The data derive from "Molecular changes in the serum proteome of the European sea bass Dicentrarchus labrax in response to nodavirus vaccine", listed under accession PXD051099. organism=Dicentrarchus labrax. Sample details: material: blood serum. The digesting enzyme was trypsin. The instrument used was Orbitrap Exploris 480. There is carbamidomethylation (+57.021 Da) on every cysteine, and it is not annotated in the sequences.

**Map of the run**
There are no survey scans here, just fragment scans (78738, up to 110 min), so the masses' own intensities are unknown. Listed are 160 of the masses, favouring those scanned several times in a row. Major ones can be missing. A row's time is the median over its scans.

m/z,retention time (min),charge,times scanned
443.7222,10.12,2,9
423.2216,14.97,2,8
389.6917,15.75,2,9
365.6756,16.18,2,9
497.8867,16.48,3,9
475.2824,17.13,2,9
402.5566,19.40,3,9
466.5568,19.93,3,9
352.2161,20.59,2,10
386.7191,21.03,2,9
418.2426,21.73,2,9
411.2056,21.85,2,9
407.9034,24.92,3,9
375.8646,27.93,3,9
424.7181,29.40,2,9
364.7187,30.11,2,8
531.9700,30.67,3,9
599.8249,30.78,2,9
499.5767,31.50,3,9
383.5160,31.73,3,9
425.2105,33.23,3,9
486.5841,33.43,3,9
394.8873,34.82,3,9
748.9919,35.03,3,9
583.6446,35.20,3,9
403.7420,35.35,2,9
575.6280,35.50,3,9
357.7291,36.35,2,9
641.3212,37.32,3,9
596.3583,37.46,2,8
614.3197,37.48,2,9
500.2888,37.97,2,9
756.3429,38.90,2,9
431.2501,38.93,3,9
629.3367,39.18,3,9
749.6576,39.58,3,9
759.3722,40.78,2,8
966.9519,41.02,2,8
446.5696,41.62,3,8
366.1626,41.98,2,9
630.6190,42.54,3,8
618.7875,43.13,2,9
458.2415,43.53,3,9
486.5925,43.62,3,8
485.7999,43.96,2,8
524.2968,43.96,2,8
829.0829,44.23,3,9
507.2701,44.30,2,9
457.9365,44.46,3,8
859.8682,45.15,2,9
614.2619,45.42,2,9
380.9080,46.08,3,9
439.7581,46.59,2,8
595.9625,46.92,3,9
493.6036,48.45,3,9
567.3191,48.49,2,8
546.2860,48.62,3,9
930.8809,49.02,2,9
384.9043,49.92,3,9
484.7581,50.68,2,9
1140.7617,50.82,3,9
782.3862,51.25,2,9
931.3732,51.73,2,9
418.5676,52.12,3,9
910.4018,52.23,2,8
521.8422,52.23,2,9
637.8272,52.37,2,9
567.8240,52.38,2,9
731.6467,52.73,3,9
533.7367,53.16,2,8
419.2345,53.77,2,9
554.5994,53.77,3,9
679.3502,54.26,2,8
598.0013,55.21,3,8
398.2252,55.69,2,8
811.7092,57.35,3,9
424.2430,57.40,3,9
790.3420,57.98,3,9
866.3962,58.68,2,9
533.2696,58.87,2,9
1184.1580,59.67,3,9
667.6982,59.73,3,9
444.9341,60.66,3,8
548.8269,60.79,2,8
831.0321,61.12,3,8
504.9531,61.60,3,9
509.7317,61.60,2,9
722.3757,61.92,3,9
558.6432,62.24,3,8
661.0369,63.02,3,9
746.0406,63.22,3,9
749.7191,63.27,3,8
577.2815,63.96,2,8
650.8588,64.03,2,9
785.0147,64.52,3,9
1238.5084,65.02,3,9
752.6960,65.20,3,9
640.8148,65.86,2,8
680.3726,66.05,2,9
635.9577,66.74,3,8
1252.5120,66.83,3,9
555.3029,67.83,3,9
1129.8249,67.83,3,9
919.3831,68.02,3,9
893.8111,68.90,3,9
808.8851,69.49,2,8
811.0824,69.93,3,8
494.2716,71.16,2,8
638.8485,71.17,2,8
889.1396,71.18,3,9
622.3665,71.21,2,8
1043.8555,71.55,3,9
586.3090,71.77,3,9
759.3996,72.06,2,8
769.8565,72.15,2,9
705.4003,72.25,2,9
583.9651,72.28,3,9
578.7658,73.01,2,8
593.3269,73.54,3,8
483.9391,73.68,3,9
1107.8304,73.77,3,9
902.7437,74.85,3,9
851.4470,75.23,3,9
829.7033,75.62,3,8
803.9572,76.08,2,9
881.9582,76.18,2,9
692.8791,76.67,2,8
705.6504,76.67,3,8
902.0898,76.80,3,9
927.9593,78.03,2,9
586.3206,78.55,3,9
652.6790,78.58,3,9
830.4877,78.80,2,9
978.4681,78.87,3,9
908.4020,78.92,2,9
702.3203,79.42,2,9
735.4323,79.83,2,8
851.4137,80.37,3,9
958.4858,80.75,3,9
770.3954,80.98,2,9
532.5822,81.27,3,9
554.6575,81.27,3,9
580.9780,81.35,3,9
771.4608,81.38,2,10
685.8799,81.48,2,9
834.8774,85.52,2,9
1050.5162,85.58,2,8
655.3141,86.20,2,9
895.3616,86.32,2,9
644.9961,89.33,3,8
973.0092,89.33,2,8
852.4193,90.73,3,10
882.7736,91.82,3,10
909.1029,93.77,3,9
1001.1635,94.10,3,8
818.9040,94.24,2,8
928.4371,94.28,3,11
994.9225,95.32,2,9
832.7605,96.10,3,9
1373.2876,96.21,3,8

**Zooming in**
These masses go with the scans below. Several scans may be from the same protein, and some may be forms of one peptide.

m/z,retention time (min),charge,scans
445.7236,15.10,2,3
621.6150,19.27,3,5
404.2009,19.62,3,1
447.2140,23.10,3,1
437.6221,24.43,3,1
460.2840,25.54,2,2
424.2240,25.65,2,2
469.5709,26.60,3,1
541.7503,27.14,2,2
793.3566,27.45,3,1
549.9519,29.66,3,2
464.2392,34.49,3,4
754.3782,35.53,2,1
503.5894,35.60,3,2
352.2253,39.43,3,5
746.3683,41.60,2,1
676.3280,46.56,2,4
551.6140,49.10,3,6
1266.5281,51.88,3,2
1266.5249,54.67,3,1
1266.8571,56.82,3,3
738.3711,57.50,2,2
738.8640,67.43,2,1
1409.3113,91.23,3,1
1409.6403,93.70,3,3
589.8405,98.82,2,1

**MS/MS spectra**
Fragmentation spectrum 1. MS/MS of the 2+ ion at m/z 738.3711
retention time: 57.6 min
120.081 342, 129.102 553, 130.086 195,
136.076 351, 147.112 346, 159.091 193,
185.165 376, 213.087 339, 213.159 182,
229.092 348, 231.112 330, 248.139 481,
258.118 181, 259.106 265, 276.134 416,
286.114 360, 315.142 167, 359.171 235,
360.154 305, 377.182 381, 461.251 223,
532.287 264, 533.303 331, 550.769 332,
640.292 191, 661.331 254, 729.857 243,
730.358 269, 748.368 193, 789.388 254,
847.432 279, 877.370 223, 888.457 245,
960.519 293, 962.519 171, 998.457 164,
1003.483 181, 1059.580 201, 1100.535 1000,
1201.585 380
Identified fragments:
147.112  y1
748.368  y6
847.432  y7
960.519  y8
1059.580  y9
229.092  b2
286.114  b3
129.102  y1-H2O
130.086  y1-NH3
730.358  y6-H2O
258.118  a3
729.857  precursor-NH3²⁺
Plausible peptides: {"NNGMVIVVENVCK": 0.99}
Protein: Complement component C7 (c7a, A0A8C4GTQ5)
Another precursor seems to contribute: QFTPDVQEAWQK (2+), giving b2 276.134, b3 377.182, y3 461.251, y4 532.287, y5 661.331, y6 789.388, y7 888.457, y8 1003.483, y9 1100.535, y10 1201.585

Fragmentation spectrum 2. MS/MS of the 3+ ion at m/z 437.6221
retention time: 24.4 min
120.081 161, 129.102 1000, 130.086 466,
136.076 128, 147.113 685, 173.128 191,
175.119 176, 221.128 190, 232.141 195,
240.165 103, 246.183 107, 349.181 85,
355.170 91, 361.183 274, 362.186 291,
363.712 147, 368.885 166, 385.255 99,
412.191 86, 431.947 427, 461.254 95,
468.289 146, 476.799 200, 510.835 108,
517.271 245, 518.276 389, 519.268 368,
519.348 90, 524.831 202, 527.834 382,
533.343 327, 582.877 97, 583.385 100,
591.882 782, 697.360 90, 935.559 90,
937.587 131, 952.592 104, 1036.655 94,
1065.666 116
Identified fragments:
147.113  y1
246.183  y2
527.834  y9²⁺
591.882  y10²⁺
129.102  b2²⁺
952.592  b8
476.799  b8²⁺
533.343  b9²⁺
582.877  b10²⁺
130.086  y1-NH3
1036.655  y9-H2O
935.559  b8-NH3
468.289  b8-NH3²⁺
524.831  b9-NH3²⁺
431.947  precursor-NH3³⁺
Plausible peptides: {"KKLRPLSELVK": 0.99}
Protein: Complement component C7 (c7a, A0A8C4GTQ5)

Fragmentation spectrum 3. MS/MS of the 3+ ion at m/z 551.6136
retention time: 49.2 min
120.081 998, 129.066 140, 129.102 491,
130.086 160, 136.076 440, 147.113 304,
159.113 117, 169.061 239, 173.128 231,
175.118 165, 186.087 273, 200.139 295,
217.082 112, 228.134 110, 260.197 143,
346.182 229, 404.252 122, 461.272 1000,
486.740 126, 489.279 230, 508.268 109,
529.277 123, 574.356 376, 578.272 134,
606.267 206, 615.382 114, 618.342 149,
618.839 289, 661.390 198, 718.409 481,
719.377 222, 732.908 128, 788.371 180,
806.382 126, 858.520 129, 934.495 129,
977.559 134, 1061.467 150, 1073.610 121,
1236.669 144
Identified fragments:
147.113  y1
260.197  y2
404.252  y4
461.272  y5
574.356  y6
661.390  y7
718.409  y8
606.267  b5
806.382  b7
129.102  y1-H2O
130.086  y1-NH3
788.371  b7-H2O
1061.467  b10-H2O
578.272  a5
217.082  int SE
228.134  int LGG
120.081  F immonium
136.076  Y immonium
Plausible peptides: {"FGTHYLSEGSLGGSLK": 0.99}
Protein: Complement component C7 (c7a, A0A8C4GTQ5)

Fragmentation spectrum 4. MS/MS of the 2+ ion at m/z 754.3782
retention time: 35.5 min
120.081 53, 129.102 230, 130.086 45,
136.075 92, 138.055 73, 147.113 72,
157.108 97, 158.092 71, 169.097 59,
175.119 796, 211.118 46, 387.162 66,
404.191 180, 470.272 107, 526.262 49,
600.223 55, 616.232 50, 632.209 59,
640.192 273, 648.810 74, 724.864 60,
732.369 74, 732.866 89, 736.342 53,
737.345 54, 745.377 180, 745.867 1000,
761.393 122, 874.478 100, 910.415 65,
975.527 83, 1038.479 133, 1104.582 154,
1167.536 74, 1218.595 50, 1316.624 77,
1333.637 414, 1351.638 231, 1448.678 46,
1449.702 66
Identified fragments:
175.119  y1
404.191  y3
910.415  y7
1038.479  y8
1167.536  y9
1351.638  y11
470.272  b4
761.393  b6
874.478  b7
975.527  b8
1104.582  b9
1218.595  b10
1333.637  b11
157.108  y1-H2O
158.092  y1-NH3
387.162  y3-NH3
211.118  b2-NH3
1316.624  b11-NH3
745.377  precursor-H2O²⁺
745.867  precursor-NH3²⁺
136.075  Y immonium
Plausible peptides: {"RAIEQYLTENDR": 0.99}
Protein: Complement component C7 (c7a, A0A8C4GTQ5)

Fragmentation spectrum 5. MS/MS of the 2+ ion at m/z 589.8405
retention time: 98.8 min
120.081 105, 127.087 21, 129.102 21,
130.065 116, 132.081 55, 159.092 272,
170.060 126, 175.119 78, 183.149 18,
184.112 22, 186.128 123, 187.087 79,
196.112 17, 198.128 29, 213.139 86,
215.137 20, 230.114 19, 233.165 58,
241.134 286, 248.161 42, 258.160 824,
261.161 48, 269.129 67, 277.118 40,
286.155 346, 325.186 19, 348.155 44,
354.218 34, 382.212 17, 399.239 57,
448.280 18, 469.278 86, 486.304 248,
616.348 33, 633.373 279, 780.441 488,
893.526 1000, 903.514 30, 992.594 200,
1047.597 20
Identified fragments:
175.119  y1
486.304  y4
633.373  y5
780.441  y6
893.526  y7
992.594  y8
286.155  b2
399.239  b3
903.514  b7
469.278  y4-NH3
616.348  y5-NH3
382.212  y6-NH3²⁺
258.160  a2
233.165  int LF-CO
261.161  int LF
120.081  F immonium
159.092  W immonium
Plausible peptides: {"WVLFFPITR": 0.99}
Protein: Complement component C7 (c7a, A0A8C4GTQ5)

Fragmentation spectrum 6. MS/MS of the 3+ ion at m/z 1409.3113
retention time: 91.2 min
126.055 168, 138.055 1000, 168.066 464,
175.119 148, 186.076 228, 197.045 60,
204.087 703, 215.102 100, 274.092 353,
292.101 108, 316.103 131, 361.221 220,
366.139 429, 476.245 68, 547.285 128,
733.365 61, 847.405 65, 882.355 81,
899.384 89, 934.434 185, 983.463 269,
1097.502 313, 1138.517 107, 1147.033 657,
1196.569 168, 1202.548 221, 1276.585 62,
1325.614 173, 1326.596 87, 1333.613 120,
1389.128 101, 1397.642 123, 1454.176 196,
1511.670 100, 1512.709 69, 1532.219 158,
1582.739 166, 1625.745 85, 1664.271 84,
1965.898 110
Identified fragments:
175.119  y1
361.221  y3
476.245  y4
547.285  y5
733.365  y6
847.405  y7
934.434  y8
1097.502  y9
1196.569  y10
1325.614  y11
1625.745  y13
1965.898  y16
983.463  y16²⁺
1147.033  y19²⁺
1276.585  y21²⁺
1333.613  y22²⁺
1397.642  y23²⁺
1454.176  y24²⁺
1532.219  y26²⁺
1582.739  y27²⁺
1664.271  y28²⁺
215.102  b2
899.384  b9
1138.517  y19-NH3²⁺
1202.548  y20-NH3²⁺
1389.128  y23-NH3²⁺
882.355  b9-NH3
Plausible peptides: {"VDVNGGDNQYTGVLQNMQPTEPDKNWEVYSNWADSVR": 0.99}
Protein: Complement component C7 (c7a, A0A8C4GTQ5)

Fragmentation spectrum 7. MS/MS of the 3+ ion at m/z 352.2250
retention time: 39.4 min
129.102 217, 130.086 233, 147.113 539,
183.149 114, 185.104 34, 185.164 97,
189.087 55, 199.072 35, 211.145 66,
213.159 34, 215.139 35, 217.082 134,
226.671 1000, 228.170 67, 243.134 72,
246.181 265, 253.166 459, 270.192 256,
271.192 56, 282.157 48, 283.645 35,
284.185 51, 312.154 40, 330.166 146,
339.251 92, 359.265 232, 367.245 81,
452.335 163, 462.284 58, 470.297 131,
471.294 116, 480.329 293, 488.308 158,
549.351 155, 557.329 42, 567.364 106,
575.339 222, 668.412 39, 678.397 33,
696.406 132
Against scan 2, this peptide measures about 256.19 Da lighter. Shared peaks include that scan's y1 and y2. Moved by the same mass: scan 2's b8 to 696.406 (b6 here).
Identified fragments:
147.113  y1
246.181  y2
359.265  y3
488.308  y4
575.339  y5
471.294  y8²⁺
270.192  b2
367.245  b3
480.329  b4
567.364  b5
284.185  b5²⁺
696.406  b6
129.102  y1-H2O
130.086  y1-NH3
228.170  y2-H2O
470.297  y4-H2O
557.329  y5-H2O
462.284  y8-H2O²⁺
253.166  b2-NH3
549.351  b5-H2O
678.397  b6-H2O
339.251  a3
452.335  a4
668.412  a6
183.149  int PL-CO
185.164  int LV-CO
189.087  int SE-CO
199.072  int SE-H2O
211.145  int PL
213.159  int LV
215.139  int EL-CO
217.082  int SE
243.134  int EL
312.154  int LSE-H2O
330.166  int LSE
Plausible peptides: {"LRPLSELVK": 0.99}
Protein: Complement component C7 (c7a, A0A8C4GTQ5)

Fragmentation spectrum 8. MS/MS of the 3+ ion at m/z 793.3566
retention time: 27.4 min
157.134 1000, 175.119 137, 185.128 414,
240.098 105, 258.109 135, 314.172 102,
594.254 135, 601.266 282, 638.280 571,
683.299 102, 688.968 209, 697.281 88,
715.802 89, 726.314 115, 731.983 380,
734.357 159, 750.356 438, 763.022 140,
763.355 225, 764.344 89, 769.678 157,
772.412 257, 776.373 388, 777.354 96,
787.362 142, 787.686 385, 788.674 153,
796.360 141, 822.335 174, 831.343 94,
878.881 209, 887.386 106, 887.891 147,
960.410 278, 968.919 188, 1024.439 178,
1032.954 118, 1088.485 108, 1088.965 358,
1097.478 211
Identified fragments:
175.119  y1
601.266  y8²⁺
715.802  y10²⁺
887.386  y13²⁺
968.919  y14²⁺
1032.954  y15²⁺
688.968  y15³⁺
1097.478  y16²⁺
731.983  y16³⁺
769.678  y17³⁺
185.128  b2
314.172  b3
822.335  y12-NH3²⁺
878.881  y13-NH3²⁺
960.410  y14-NH3²⁺
1024.439  y15-NH3²⁺
1088.965  y16-NH3²⁺
157.134  a2
787.362  precursor-H2O³⁺
787.686  precursor-NH3³⁺
240.098  int EQ-H2O
258.109  int EQ
887.891  y13²⁺ M+1
Plausible peptides: {"AIEQYLTENDRCHCRPCR": 0.90}
Protein: Complement component C7 (c7a, A0A8C4GTQ5)

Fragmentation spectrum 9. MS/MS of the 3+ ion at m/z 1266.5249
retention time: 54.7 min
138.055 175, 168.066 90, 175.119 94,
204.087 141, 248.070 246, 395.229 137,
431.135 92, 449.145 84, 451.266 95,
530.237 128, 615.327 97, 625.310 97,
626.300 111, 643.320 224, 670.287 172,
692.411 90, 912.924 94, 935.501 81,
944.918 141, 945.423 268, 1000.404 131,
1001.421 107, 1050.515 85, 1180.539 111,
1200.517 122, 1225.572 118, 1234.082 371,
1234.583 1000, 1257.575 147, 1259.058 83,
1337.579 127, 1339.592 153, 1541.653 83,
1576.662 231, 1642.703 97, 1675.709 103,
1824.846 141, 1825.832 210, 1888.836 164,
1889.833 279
Identified fragments:
175.119  y1
451.266  y3
692.411  y5
935.501  y7
1050.515  y8
1339.592  y10
1541.653  y12
1642.703  y13
248.070  b2
449.145  b4
431.135  b4-H2O
Plausible peptides: {"SCSNPTPQNGGQHCLGETTETSDCEDQDLQYLR": 0.90}
Protein: Complement component C7 (c7a, A0A8C4GTQ5)

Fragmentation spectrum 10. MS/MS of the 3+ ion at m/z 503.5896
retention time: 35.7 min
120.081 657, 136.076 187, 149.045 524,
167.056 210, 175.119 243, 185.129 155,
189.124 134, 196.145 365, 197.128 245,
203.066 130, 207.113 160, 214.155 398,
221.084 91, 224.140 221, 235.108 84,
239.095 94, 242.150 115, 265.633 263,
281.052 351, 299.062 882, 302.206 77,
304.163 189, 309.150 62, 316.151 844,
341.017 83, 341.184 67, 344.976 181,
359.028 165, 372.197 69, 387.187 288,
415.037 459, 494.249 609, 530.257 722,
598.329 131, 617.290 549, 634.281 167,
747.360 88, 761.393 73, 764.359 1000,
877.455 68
Identified fragments:
175.119  y1
634.281  y5
747.360  y6
598.329  b5
761.393  b6
372.197  b6-H2O²⁺
136.076  Y immonium
Plausible peptides: {"RAIEQYLTENDR isolated at M+1": 0.65}
Protein: Complement component C7 (c7a, A0A8C4GTQ5), if the peptide is right

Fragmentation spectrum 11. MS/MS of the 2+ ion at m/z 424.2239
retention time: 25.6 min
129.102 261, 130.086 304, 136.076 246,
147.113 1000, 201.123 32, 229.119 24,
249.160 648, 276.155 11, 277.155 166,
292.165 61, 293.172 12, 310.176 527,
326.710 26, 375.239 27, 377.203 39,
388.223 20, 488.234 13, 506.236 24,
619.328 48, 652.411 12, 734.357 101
Identified fragments:
147.113  y1
276.155  y2
377.203  y3
619.328  y5
734.357  y6
229.119  b2
129.102  y1-H2O
130.086  y1-NH3
488.234  y4-H2O
201.123  a2
Plausible peptides: {"IDIETEK": 0.95}
Protein: Complement component C7 (c7a, A0A8C4GTQ5)

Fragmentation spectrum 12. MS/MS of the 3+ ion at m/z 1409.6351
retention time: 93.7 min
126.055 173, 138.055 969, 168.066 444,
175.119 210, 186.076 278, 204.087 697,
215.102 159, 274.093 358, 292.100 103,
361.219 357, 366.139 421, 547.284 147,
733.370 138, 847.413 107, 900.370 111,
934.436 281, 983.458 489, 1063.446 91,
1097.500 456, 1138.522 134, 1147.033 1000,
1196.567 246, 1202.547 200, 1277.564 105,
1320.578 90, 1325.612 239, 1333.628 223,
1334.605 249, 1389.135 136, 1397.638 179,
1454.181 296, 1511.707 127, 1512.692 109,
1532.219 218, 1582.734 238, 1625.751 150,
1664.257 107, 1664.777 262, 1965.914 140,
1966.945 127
Compared with scan 6, the neutral mass is about 0.97 Da heavier. Shared peaks include scan 6's y16, y16²⁺, y19²⁺, y23²⁺, y24²⁺, y26²⁺, y27²⁺ and y28²⁺. Moved by the same mass: that scan's b9 to 900.370.
Identified fragments:
175.119  y1
361.219  y3
547.284  y5
733.370  y6
847.413  y7
934.436  y8
1097.500  y9
1196.567  y10
1325.612  y11
1511.707  y12
1625.751  y13
1965.914  y16
983.458  y16²⁺
1147.033  y19²⁺
1397.638  y23²⁺
1454.181  y24²⁺
1532.219  y26²⁺
1582.734  y27²⁺
1664.257  y28²⁺
215.102  b2
900.370  b9
1063.446  b10
1320.578  b13
1138.522  y19-NH3²⁺
1202.547  y20-NH3²⁺
1389.135  y23-NH3²⁺
Plausible peptides: {"VDVN[Deamidated]GGDNQYTGVLQNMQPTEPDKNWEVYSNWADSVR": 0.75, "VDVNGGDN[Deamidated]QYTGVLQNMQPTEPDKNWEVYSNWADSVR": 0.10, "VDVNGGDNQ[Deamidated]YTGVLQNMQPTEPDKNWEVYSNWADSVR": 0.05}
Protein: Complement component C7 (c7a, A0A8C4GTQ5)

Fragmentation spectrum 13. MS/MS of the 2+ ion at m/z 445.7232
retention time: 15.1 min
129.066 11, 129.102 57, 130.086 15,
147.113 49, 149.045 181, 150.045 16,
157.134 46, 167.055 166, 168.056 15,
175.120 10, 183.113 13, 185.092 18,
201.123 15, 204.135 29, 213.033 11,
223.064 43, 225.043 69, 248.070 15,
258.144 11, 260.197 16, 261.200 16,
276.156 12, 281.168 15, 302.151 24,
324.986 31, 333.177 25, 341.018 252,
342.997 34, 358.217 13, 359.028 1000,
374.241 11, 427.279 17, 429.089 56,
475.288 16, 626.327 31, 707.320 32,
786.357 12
Identified fragments:
147.113  y1
374.241  y4
129.102  y1-H2O
130.086  y1-NH3
201.123  a2
Plausible peptides: {"EVQCAGVK": 0.90}
Protein: Complement component C7 (c7a, A0A8C4GTQ5)

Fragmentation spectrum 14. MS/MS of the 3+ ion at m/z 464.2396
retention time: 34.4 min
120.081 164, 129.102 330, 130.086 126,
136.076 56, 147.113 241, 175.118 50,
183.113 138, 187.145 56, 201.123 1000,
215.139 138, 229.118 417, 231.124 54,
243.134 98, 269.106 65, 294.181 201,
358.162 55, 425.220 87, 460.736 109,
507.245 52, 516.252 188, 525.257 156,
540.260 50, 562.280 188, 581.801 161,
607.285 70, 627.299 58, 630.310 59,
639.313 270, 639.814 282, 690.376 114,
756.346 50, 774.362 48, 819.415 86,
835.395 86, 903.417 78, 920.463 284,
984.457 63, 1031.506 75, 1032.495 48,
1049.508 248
Against scan 11, the neutral mass is about 543.26 Da heavier. Shared peaks include that scan's b2 and y1. Shifted by that mass: that scan's y2 to 819.415 (y6 here), y3 to 920.463 (y7 here).
Identified fragments:
147.113  y1
294.181  y2
425.220  y3
562.280  y4
690.376  y5
819.415  y6
920.463  y7
460.736  y7²⁺
1049.508  y8
525.257  y8²⁺
581.801  y9²⁺
639.313  y10²⁺
229.118  b2
129.102  y1-H2O
130.086  y1-NH3
1031.506  y8-H2O
516.252  y8-H2O²⁺
630.310  y10-H2O²⁺
540.260  b9-H2O²⁺
201.123  a2
215.139  int IE-CO
243.134  int IE
269.106  int HM
358.162  int DIE
120.081  F immonium
639.814  y10²⁺ M+1
Plausible peptides: {"IDIETEKHMFK": 0.99}
Protein: Complement component C7 (c7a, A0A8C4GTQ5)

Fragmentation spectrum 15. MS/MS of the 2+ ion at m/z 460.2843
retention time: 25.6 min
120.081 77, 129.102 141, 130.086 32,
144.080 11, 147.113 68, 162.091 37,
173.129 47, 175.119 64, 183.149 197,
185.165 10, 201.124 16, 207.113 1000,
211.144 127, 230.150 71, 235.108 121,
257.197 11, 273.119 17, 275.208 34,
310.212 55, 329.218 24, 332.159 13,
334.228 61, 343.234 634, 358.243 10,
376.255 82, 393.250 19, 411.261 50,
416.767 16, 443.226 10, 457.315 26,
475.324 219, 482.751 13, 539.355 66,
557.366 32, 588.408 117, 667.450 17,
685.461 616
Identified fragments:
147.113  y1
275.208  y2
376.255  y3
475.324  y4
588.408  y5
685.461  y6
343.234  y6²⁺
416.767  y7²⁺
235.108  b2
332.159  b3
129.102  y1-H2O
130.086  y1-NH3
257.197  y2-H2O
358.243  y3-H2O
457.315  y4-H2O
667.450  y6-H2O
334.228  y6-H2O²⁺
207.113  a2
173.129  int VT-CO
183.149  int PI-CO
201.124  int VT
211.144  int PI
230.150  int TK
310.212  int PIV
329.218  int VTK
411.261  int PIVT
539.355  int PIVTK
120.081  F immonium
Plausible peptides: {"SFPIVTKK": 0.99}
Protein: Complement component C7 (c7a, A0A8C4GTQ5)

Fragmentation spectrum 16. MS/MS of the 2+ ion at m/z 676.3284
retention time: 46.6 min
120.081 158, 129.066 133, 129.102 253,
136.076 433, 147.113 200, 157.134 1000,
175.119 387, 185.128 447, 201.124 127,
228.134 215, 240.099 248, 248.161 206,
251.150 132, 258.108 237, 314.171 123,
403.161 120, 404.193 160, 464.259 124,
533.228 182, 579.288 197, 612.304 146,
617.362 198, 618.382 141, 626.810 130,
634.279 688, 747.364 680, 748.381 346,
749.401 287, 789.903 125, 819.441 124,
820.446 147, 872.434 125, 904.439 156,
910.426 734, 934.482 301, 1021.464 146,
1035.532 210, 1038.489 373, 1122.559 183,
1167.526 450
Against scan 4, this peptide measures about 156.10 Da lighter. Recurring here: scan 4's y1, y3, y7, y8 and y9. Moved by the same mass: that scan's b4 to 314.171 (b3 here).
Identified fragments:
175.119  y1
404.193  y3
533.228  y4
634.279  y5
747.364  y6
910.426  y7
1038.489  y8
1167.526  y9
185.128  b2
314.171  b3
1021.464  y8-NH3
157.134  a2
240.099  int EQ-H2O
258.108  int EQ
136.076  Y immonium
Plausible peptides: {"AIEQYLTENDR": 0.99}
Protein: Complement component C7 (c7a, A0A8C4GTQ5)

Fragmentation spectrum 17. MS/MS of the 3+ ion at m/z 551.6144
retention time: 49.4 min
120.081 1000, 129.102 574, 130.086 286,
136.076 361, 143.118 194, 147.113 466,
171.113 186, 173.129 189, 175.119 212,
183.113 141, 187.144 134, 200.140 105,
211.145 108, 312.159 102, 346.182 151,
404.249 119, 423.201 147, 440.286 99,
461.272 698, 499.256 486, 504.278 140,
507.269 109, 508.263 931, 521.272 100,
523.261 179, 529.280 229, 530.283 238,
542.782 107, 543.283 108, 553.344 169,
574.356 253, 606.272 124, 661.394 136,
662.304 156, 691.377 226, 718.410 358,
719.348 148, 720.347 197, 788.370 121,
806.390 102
Same precursor as scan 3 and at about the same time. The peaks in common include scan 3's b5, b7, y1, y4, y5, y6, y7 and y8.
Identified fragments:
147.113  y1
404.249  y4
461.272  y5
574.356  y6
661.394  y7
718.410  y8
606.272  b5
719.348  b6
806.390  b7
129.102  y1-H2O
130.086  y1-NH3
788.370  b7-H2O
143.118  int LG-CO
171.113  int LG
120.081  F immonium
136.076  Y immonium
Plausible peptides: {"FGTHYLSEGSLGGSLK": 0.99}
Protein: Complement component C7 (c7a, A0A8C4GTQ5)

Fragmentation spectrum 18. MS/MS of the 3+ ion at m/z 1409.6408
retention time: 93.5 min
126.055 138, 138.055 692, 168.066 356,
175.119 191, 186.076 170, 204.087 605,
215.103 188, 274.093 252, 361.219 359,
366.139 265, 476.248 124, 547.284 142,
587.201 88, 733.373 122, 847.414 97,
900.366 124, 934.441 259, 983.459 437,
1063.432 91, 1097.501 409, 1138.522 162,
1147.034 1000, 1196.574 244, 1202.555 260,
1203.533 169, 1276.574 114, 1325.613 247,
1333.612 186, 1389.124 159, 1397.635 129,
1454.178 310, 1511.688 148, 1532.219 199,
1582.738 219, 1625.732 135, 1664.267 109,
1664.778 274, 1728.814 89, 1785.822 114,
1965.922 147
Identified fragments:
175.119  y1
361.219  y3
476.248  y4
547.284  y5
733.373  y6
847.414  y7
934.441  y8
1097.501  y9
1196.574  y10
1325.613  y11
1511.688  y12
1625.732  y13
1965.922  y16
983.459  y16²⁺
1147.034  y19²⁺
1276.574  y21²⁺
1333.612  y22²⁺
1397.635  y23²⁺
1454.178  y24²⁺
1532.219  y26²⁺
1582.738  y27²⁺
1664.267  y28²⁺
1728.814  y29²⁺
1785.822  y30²⁺
215.103  b2
900.366  b9
1063.432  b10
1138.522  y19-NH3²⁺
1202.555  y20-NH3²⁺
1389.124  y23-NH3²⁺
1664.778  y28²⁺ M+1
Plausible peptides: {"VDVNGGDNQ[Deamidated]YTGVLQNMQPTEPDKNWEVYSNWADSVR": 0.50, "VDVNGGDN[Deamidated]QYTGVLQNMQPTEPDKNWEVYSNWADSVR": 0.25, "VDVN[Deamidated]GGDNQYTGVLQNMQPTEPDKNWEVYSNWADSVR": 0.25}
Protein: Complement component C7 (c7a, A0A8C4GTQ5)

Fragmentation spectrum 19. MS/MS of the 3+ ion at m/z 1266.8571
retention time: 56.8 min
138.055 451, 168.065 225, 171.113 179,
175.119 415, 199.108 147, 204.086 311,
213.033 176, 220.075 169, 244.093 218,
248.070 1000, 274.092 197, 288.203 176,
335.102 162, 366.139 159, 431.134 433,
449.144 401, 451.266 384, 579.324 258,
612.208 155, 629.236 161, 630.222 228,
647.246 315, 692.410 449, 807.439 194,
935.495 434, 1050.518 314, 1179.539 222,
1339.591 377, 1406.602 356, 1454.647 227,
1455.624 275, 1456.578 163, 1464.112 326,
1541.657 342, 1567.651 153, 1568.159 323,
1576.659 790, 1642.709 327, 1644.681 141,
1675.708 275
Against scan 9, this peptide measures about 1.00 Da heavier. Recurring here: that scan's y1, y3, y5, y7, y8, y10, y12 and y13.
Identified fragments:
175.119  y1
288.203  y2
451.266  y3
579.324  y4
692.410  y5
807.439  y6
935.495  y7
1050.518  y8
1339.591  y10
1541.657  y12
1642.709  y13
1406.602  y24²⁺
1464.112  y25²⁺
1576.659  y27²⁺
1675.708  y29²⁺
248.070  b2
335.102  b3
449.144  b4
647.246  b6
1567.651  y27-H2O²⁺
1568.159  y27-NH3²⁺
431.134  b4-H2O
629.236  b6-H2O
630.222  b6-NH3
220.075  a2
171.113  int LG
199.108  int PT
244.093  int QN[Deamidated]
Plausible peptides: {"SCSNPTPQN[Deamidated]GGQHCLGETTETSDCEDQDLQYLR": 0.95}
Protein: Complement component C7 (c7a, A0A8C4GTQ5)

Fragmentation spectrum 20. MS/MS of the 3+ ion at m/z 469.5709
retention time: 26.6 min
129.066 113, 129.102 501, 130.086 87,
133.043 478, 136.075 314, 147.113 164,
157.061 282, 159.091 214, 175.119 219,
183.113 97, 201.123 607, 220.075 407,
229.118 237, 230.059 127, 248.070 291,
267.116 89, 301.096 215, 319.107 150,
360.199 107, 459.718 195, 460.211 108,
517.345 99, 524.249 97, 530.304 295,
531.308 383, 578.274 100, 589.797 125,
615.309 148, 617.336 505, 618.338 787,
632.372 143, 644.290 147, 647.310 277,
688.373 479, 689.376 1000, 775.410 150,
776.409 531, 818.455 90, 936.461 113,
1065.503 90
Against scan 14, this peptide measures about 15.99 Da heavier. Shared peaks include scan 14's b2 and y1. Moved by the same mass, divided by the ion's charge: scan 14's y4 to 578.274, y7 to 936.461, y8 to 1065.503, y9²⁺ to 589.797, y10²⁺ to 647.310.
Identified fragments:
147.113  y1
578.274  y4
936.461  y7
1065.503  y8
589.797  y9²⁺
647.310  y10²⁺
229.118  b2
129.102  y1-H2O
130.086  y1-NH3
524.249  y8-H2O²⁺
615.309  y10-CH4SO²⁺
201.123  a2
Plausible peptides: {"IDIETEKHM[Oxidation]FK": 0.99}
Protein: Complement component C7 (c7a, A0A8C4GTQ5)

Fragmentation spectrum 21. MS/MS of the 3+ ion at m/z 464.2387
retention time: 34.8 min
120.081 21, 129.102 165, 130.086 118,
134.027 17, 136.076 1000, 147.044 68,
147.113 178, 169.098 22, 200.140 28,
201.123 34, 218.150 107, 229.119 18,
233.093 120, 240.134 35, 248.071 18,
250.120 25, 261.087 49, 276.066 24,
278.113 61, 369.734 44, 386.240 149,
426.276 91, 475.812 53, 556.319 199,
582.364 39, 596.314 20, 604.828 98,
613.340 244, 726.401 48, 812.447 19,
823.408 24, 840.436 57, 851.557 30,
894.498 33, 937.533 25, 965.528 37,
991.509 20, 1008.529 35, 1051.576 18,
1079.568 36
Identified fragments:
147.113  y1
229.119  b2
129.102  y1-H2O
130.086  y1-NH3
201.123  a2
120.081  F immonium
Plausible peptides: {"IDIETEKHMFK": 0.60}
Protein: Complement component C7 (c7a, A0A8C4GTQ5), if the peptide is right

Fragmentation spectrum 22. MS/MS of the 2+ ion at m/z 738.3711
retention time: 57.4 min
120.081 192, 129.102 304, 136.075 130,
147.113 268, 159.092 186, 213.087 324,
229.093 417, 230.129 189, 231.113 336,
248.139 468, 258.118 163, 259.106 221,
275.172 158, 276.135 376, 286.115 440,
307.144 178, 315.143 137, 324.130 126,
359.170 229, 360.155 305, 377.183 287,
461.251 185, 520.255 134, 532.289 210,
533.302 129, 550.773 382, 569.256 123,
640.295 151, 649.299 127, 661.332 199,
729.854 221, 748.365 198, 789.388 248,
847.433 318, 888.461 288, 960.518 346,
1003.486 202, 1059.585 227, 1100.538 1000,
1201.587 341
Same precursor as scan 1 and at about the same time. Shared peaks include scan 1's b2, b3, y1, y6, y7, y8 and y9.
Identified fragments:
147.113  y1
307.144  y2
520.255  y4
649.299  y5
748.365  y6
847.433  y7
960.518  y8
1059.585  y9
229.093  b2
286.115  b3
129.102  y1-H2O
258.118  a3
729.854  precursor-NH3²⁺
Plausible peptides: {"NNGMVIVVENVCK": 0.99}
Protein: Complement component C7 (c7a, A0A8C4GTQ5)
Another precursor seems to contribute: QFTPDVQEAWQK (2+), giving y2 275.172, b2 276.135, b3 377.183, y3 461.251, y4 532.289, y5 661.332, y6 789.388, y7 888.461, y8 1003.486, y9 1100.538, y10 1201.587

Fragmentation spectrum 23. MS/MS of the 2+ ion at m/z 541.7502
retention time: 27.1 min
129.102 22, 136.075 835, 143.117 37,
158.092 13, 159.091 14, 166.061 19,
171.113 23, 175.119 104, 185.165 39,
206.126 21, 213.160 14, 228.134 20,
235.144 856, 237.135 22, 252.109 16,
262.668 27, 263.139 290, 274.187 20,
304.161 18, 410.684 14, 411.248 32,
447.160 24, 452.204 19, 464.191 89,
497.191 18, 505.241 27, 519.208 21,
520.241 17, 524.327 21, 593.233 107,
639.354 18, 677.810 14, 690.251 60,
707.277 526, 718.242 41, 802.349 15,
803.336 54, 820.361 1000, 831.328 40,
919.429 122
Identified fragments:
175.119  y1
304.161  y2
464.191  y3
593.233  y4
707.277  y5
820.361  y6
410.684  y6²⁺
919.429  y7
263.139  b2
158.092  y1-NH3
690.251  y5-NH3
802.349  y6-H2O
803.336  y6-NH3
235.144  a2
185.165  int VI-CO
213.160  int VI
228.134  int IN
136.075  Y immonium
Plausible peptides: {"YVINECER": 0.99}
Protein: Complement component C7 (c7a, A0A8C4GTQ5)

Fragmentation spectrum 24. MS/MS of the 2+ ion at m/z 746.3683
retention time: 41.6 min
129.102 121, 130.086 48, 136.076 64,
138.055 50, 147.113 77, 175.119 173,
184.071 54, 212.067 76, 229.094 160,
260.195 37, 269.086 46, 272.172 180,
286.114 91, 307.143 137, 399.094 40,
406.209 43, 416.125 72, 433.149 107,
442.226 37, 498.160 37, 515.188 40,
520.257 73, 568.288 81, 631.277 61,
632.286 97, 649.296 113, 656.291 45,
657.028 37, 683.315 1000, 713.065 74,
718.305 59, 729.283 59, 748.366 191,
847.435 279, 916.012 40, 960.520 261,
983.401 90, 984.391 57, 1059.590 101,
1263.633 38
Relative to scan 1, this peptide measures about 15.99 Da heavier. Recurring here: that scan's b2, b3, y1, y6, y7, y8 and y9.
Identified fragments:
147.113  y1
307.143  y2
406.209  y3
520.257  y4
649.296  y5
748.366  y6
847.435  y7
960.520  y8
1059.590  y9
1263.633  y11
229.094  b2
286.114  b3
433.149  b4
129.102  y1-H2O
130.086  y1-NH3
212.067  b2-NH3
269.086  b3-NH3
416.125  b4-NH3
515.188  b5-NH3
442.226  int VVEN
Plausible peptides: {"NNGM[Oxidation]VIVVENVCK": 0.99}
Protein: Complement component C7 (c7a, A0A8C4GTQ5)

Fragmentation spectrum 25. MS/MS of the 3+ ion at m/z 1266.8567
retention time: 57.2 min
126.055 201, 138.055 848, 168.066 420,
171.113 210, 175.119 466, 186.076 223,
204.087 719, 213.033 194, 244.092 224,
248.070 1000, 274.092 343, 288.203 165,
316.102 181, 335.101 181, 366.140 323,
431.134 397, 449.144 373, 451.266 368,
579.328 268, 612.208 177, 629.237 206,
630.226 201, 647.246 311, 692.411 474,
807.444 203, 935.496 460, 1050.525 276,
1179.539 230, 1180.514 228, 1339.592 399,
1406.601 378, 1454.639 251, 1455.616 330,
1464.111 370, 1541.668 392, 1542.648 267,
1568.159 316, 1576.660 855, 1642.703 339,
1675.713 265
The same precursor as scan 19 and at about the same time. The peaks in common include that scan's y8, y10, y12, y13, y24²⁺, y25²⁺, y27²⁺ and y29²⁺.
Identified fragments:
175.119  y1
288.203  y2
451.266  y3
579.328  y4
692.411  y5
807.444  y6
935.496  y7
1050.525  y8
1339.592  y10
1454.639  y11
1541.668  y12
1642.703  y13
1406.601  y24²⁺
1464.111  y25²⁺
1576.660  y27²⁺
1675.713  y29²⁺
248.070  b2
335.101  b3
449.144  b4
647.246  b6
1455.616  y25-NH3²⁺
1568.159  y27-NH3²⁺
431.134  b4-H2O
629.237  b6-H2O
630.226  b6-NH3
171.113  int LG
244.092  int QN[Deamidated]
Plausible peptides: {"SCSNPTPQN[Deamidated]GGQHCLGETTETSDCEDQDLQYLR": 0.98}
Protein: Complement component C7 (c7a, A0A8C4GTQ5)

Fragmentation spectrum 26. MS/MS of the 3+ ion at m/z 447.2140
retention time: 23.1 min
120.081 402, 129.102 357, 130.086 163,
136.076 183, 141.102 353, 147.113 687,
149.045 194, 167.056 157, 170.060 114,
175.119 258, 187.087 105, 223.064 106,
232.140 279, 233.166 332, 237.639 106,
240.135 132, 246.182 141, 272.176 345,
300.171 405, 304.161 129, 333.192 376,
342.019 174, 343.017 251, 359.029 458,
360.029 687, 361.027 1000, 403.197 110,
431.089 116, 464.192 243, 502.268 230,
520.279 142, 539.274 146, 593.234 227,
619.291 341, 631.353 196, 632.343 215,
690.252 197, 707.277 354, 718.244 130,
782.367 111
Against scan 23, the neutral mass is about 257.13 Da heavier. Recurring here: scan 23's y1, y2, y3, y4 and y5. Shifted by that mass: scan 23's b2 to 520.279 (b4 here).
Identified fragments:
175.119  y1
304.161  y2
464.192  y3
593.234  y4
707.277  y5
520.279  b4
690.252  y5-NH3
240.135  b2-H2O
403.197  b3-H2O
502.268  b4-H2O
136.076  Y immonium
Plausible peptides: {"EKYVINECER": 0.99}
Protein: Complement component C7 (c7a, A0A8C4GTQ5)

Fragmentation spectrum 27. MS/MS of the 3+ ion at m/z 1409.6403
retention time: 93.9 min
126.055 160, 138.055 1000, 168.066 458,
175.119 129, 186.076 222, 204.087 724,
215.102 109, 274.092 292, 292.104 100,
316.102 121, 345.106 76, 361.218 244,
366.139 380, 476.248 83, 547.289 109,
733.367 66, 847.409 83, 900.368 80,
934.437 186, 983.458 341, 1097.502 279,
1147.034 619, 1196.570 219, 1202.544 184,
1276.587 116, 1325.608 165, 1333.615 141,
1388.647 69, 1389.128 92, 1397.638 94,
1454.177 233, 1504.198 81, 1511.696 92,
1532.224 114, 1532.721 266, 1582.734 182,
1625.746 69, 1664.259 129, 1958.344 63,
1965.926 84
Compared with scan 6, the neutral mass is about 0.99 Da heavier. Recurring here: that scan's y19²⁺, y21²⁺, y22²⁺, y23²⁺, y24²⁺, y26²⁺, y27²⁺ and y28²⁺. Shifted by that mass: that scan's b9 to 900.368.
Identified fragments:
175.119  y1
361.218  y3
476.248  y4
547.289  y5
733.367  y6
847.409  y7
934.437  y8
1097.502  y9
1196.570  y10
1325.608  y11
1511.696  y12
1625.746  y13
1965.926  y16
983.458  y16²⁺
1147.034  y19²⁺
1276.587  y21²⁺
1333.615  y22²⁺
1397.638  y23²⁺
1454.177  y24²⁺
1532.224  y26²⁺
1582.734  y27²⁺
1664.259  y28²⁺
215.102  b2
900.368  b9
1202.544  y20-NH3²⁺
1388.647  y23-H2O²⁺
1389.128  y23-NH3²⁺
345.106  int N[Deamidated]GGD
1532.721  y26²⁺ M+1
Plausible peptides: {"VDVN[Deamidated]GGDNQYTGVLQNMQPTEPDKNWEVYSNWADSVR": 0.75, "VDVNGGDN[Deamidated]QYTGVLQNMQPTEPDKNWEVYSNWADSVR": 0.10, "VDVNGGDNQ[Deamidated]YTGVLQNMQPTEPDKNWEVYSNWADSVR": 0.10}
Protein: Complement component C7 (c7a, A0A8C4GTQ5)

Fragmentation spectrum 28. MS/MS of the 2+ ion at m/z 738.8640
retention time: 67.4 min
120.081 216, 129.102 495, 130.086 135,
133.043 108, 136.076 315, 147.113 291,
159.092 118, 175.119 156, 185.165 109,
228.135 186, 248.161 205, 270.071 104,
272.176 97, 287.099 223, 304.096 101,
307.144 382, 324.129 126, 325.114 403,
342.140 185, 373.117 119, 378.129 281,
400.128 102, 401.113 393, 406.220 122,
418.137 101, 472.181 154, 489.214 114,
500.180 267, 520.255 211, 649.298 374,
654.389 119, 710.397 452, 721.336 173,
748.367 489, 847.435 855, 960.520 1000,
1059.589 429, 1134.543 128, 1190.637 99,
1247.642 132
Compared with scan 1, the neutral mass is about 0.99 Da heavier. Recurring here: that scan's y1, y6, y7, y8 and y9. Moved by the same mass: that scan's b3 to 287.099.
Identified fragments:
147.113  y1
307.144  y2
520.255  y4
649.298  y5
748.367  y6
847.435  y7
960.520  y8
1059.589  y9
1190.637  y10
1247.642  y11
287.099  b3
418.137  b4
129.102  y1-H2O
130.086  y1-NH3
270.071  b3-NH3
400.128  b4-H2O
401.113  b4-NH3
500.180  b5-NH3
304.096  int N[Deamidated]GM
133.043  C(cam) immonium
Plausible peptides: {"NN[Deamidated]GMVIVVENVCK": 0.98}
Protein: Complement component C7 (c7a, A0A8C4GTQ5)

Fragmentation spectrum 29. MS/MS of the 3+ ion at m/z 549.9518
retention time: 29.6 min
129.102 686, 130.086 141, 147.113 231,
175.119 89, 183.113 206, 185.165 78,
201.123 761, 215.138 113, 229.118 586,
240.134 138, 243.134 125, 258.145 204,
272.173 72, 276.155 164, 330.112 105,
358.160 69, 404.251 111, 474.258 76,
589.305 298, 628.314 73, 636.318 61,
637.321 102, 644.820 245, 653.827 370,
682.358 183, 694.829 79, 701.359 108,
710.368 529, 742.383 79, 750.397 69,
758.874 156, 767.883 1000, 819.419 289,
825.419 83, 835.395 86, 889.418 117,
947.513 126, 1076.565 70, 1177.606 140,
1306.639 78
Relative to scan 14, this peptide measures about 257.14 Da heavier. Recurring here: scan 14's b2 and y1. Shifted by that mass: that scan's y3 to 682.358 (y5 here), y4 to 819.419 (y6 here), y5 to 947.513 (y7 here), y6 to 1076.565 (y8 here), y7 to 1177.606 (y9 here).
Identified fragments:
147.113  y1
276.155  y2
404.251  y3
682.358  y5
819.419  y6
947.513  y7
474.258  y7²⁺
1076.565  y8
1177.606  y9
589.305  y9²⁺
1306.639  y10
653.827  y10²⁺
710.368  y11²⁺
767.883  y12²⁺
229.118  b2
129.102  y1-H2O
130.086  y1-NH3
258.145  y2-H2O
644.820  y10-H2O²⁺
701.359  y11-H2O²⁺
758.874  y12-H2O²⁺
201.123  a2
215.138  int IE-CO
243.134  int IE
358.160  int DIE
Plausible peptides: {"IDIETEKHMFKEK": 0.99}
Protein: Complement component C7 (c7a, A0A8C4GTQ5)

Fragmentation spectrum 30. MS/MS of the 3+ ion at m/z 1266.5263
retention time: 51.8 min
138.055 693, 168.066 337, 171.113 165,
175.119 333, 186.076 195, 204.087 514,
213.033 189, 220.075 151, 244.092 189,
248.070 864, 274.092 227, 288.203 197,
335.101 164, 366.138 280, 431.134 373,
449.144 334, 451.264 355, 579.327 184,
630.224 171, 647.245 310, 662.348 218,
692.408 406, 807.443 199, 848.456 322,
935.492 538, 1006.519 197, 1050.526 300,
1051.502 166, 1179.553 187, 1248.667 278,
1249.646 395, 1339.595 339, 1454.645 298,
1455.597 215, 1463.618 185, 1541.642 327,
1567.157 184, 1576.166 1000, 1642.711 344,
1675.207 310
The same precursor as scan 9, but 3 min earlier. Recurring here: that scan's y1, y3, y5, y7, y8, y10, y12 and y13.
Identified fragments:
175.119  y1
288.203  y2
451.264  y3
579.327  y4
692.408  y5
807.443  y6
935.492  y7
1050.526  y8
1179.553  y9
1339.595  y10
1454.645  y11
1541.642  y12
1642.711  y13
1463.618  y25²⁺
1576.166  y27²⁺
1675.207  y29²⁺
248.070  b2
335.101  b3
449.144  b4
647.245  b6
1567.157  y27-H2O²⁺
431.134  b4-H2O
630.224  b6-NH3
220.075  a2
171.113  int LG
244.092  int DQ
Plausible peptides: {"SCSNPTPQNGGQHCLGETTETSDCEDQDLQYLR": 0.99}
Protein: Complement component C7 (c7a, A0A8C4GTQ5)

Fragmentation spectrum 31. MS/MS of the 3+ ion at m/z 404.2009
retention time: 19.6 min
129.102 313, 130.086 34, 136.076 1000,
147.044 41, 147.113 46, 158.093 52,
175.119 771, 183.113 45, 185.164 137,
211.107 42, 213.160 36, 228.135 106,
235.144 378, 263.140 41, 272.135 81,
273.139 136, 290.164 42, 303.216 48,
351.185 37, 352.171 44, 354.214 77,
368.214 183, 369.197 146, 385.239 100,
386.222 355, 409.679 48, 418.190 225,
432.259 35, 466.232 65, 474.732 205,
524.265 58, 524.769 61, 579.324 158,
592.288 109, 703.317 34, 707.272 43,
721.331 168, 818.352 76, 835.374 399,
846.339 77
Compared with scan 23, the neutral mass is about 128.10 Da heavier. Recurring here: scan 23's b2. Moved by the same mass: that scan's y1 to 303.216 (y2 here), y2 to 432.259 (y3 here), y3 to 592.288 (y4 here), y4 to 721.331 (y5 here), y5 to 835.374 (y6 here).
Identified fragments:
147.113  y1
303.216  y2
432.259  y3
592.288  y4
721.331  y5
835.374  y6
418.190  y6²⁺
474.732  y7²⁺
524.265  y8²⁺
263.140  b2
129.102  y1-H2O
130.086  y1-NH3
703.317  y5-H2O
818.352  y6-NH3
409.679  y6-NH3²⁺
235.144  a2
185.164  int VI-CO
213.160  int VI
228.135  int IN
136.076  Y immonium
524.769  y8²⁺ M+1
Plausible peptides: {"YVINECERK": 0.99}
Protein: Complement component C7 (c7a, A0A8C4GTQ5)

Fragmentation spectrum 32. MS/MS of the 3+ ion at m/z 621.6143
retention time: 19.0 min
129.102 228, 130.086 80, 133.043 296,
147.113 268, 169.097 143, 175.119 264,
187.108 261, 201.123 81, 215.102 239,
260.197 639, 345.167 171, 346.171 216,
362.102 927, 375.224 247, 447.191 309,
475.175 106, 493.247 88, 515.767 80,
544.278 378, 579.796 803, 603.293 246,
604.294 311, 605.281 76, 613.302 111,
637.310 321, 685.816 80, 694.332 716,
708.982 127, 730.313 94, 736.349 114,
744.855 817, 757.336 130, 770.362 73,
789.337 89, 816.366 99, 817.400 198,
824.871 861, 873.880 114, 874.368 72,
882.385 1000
Identified fragments:
175.119  y1
817.400  y7
515.767  y9²⁺
544.278  y10²⁺
579.796  y11²⁺
637.310  y12²⁺
694.332  y13²⁺
744.855  y14²⁺
824.871  y15²⁺
882.385  y16²⁺
215.102  b2
685.816  y13-NH3²⁺
736.349  y14-NH3²⁺
187.108  a2
201.123  int TV
133.043  C(cam) immonium
Plausible peptides: {"VDCTNDAGGRPSQ[Deamidated]TVER": 0.85}
Protein: Complement component C7 (c7a, A0A8C4GTQ5)

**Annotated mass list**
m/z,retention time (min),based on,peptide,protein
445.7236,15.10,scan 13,EVQCAGVK,c7a
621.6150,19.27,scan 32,VDCTNDAGGRPSQ[Deamidated]TVER,c7a
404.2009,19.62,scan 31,YVINECERK,c7a
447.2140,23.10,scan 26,EKYVINECER,c7a
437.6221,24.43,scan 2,KKLRPLSELVK,c7a
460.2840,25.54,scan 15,SFPIVTKK,c7a
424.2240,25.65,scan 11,IDIETEK,c7a
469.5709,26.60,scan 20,IDIETEKHM[Oxidation]FK,c7a
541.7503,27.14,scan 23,YVINECER,c7a
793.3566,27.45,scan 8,AIEQYLTENDRCHCRPCR,c7a
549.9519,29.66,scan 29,IDIETEKHMFKEK,c7a
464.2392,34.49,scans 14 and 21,IDIETEKHMFK,c7a
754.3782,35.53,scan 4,RAIEQYLTENDR,c7a
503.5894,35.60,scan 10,RAIEQYLTENDR isolated at M+1 (uncertain),"c7a, if the peptide is right"
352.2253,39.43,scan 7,LRPLSELVK,c7a
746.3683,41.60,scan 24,NNGM[Oxidation]VIVVENVCK,c7a
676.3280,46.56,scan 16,AIEQYLTENDR,c7a
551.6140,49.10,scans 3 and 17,FGTHYLSEGSLGGSLK,c7a
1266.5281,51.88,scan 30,SCSNPTPQNGGQHCLGETTETSDCEDQDLQYLR,c7a
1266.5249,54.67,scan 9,SCSNPTPQNGGQHCLGETTETSDCEDQDLQYLR,c7a
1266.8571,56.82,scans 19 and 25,SCSNPTPQN[Deamidated]GGQHCLGETTETSDCEDQDLQYLR,c7a
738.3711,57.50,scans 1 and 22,NNGMVIVVENVCK,c7a
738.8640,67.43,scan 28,NN[Deamidated]GMVIVVENVCK,c7a
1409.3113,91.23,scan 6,VDVNGGDNQYTGVLQNMQPTEPDKNWEVYSNWADSVR,c7a
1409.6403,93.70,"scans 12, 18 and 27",VDVN[Deamidated]GGDNQYTGVLQNMQPTEPDKNWEVYSNWADSVR (site uncertain),c7a
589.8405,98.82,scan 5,WVLFFPITR,c7a

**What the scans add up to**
- Scans 1, 2, 3, 4, 5, 6, 7, 8, 9, 11, 12, 13, 14, 15, 16, 17, 18, 19, 20, 22, 23, 24, 25, 26, 27, 28, 29, 30, 31 and 32: 19 peptides of Complement component C7 (c7a, A0A8C4GTQ5). These scans cover residues 292-307, 312-333, 336-361, 371-433, 439-470 and 518-550 of its 841 residues. Scans 10 and 21 may belong here too.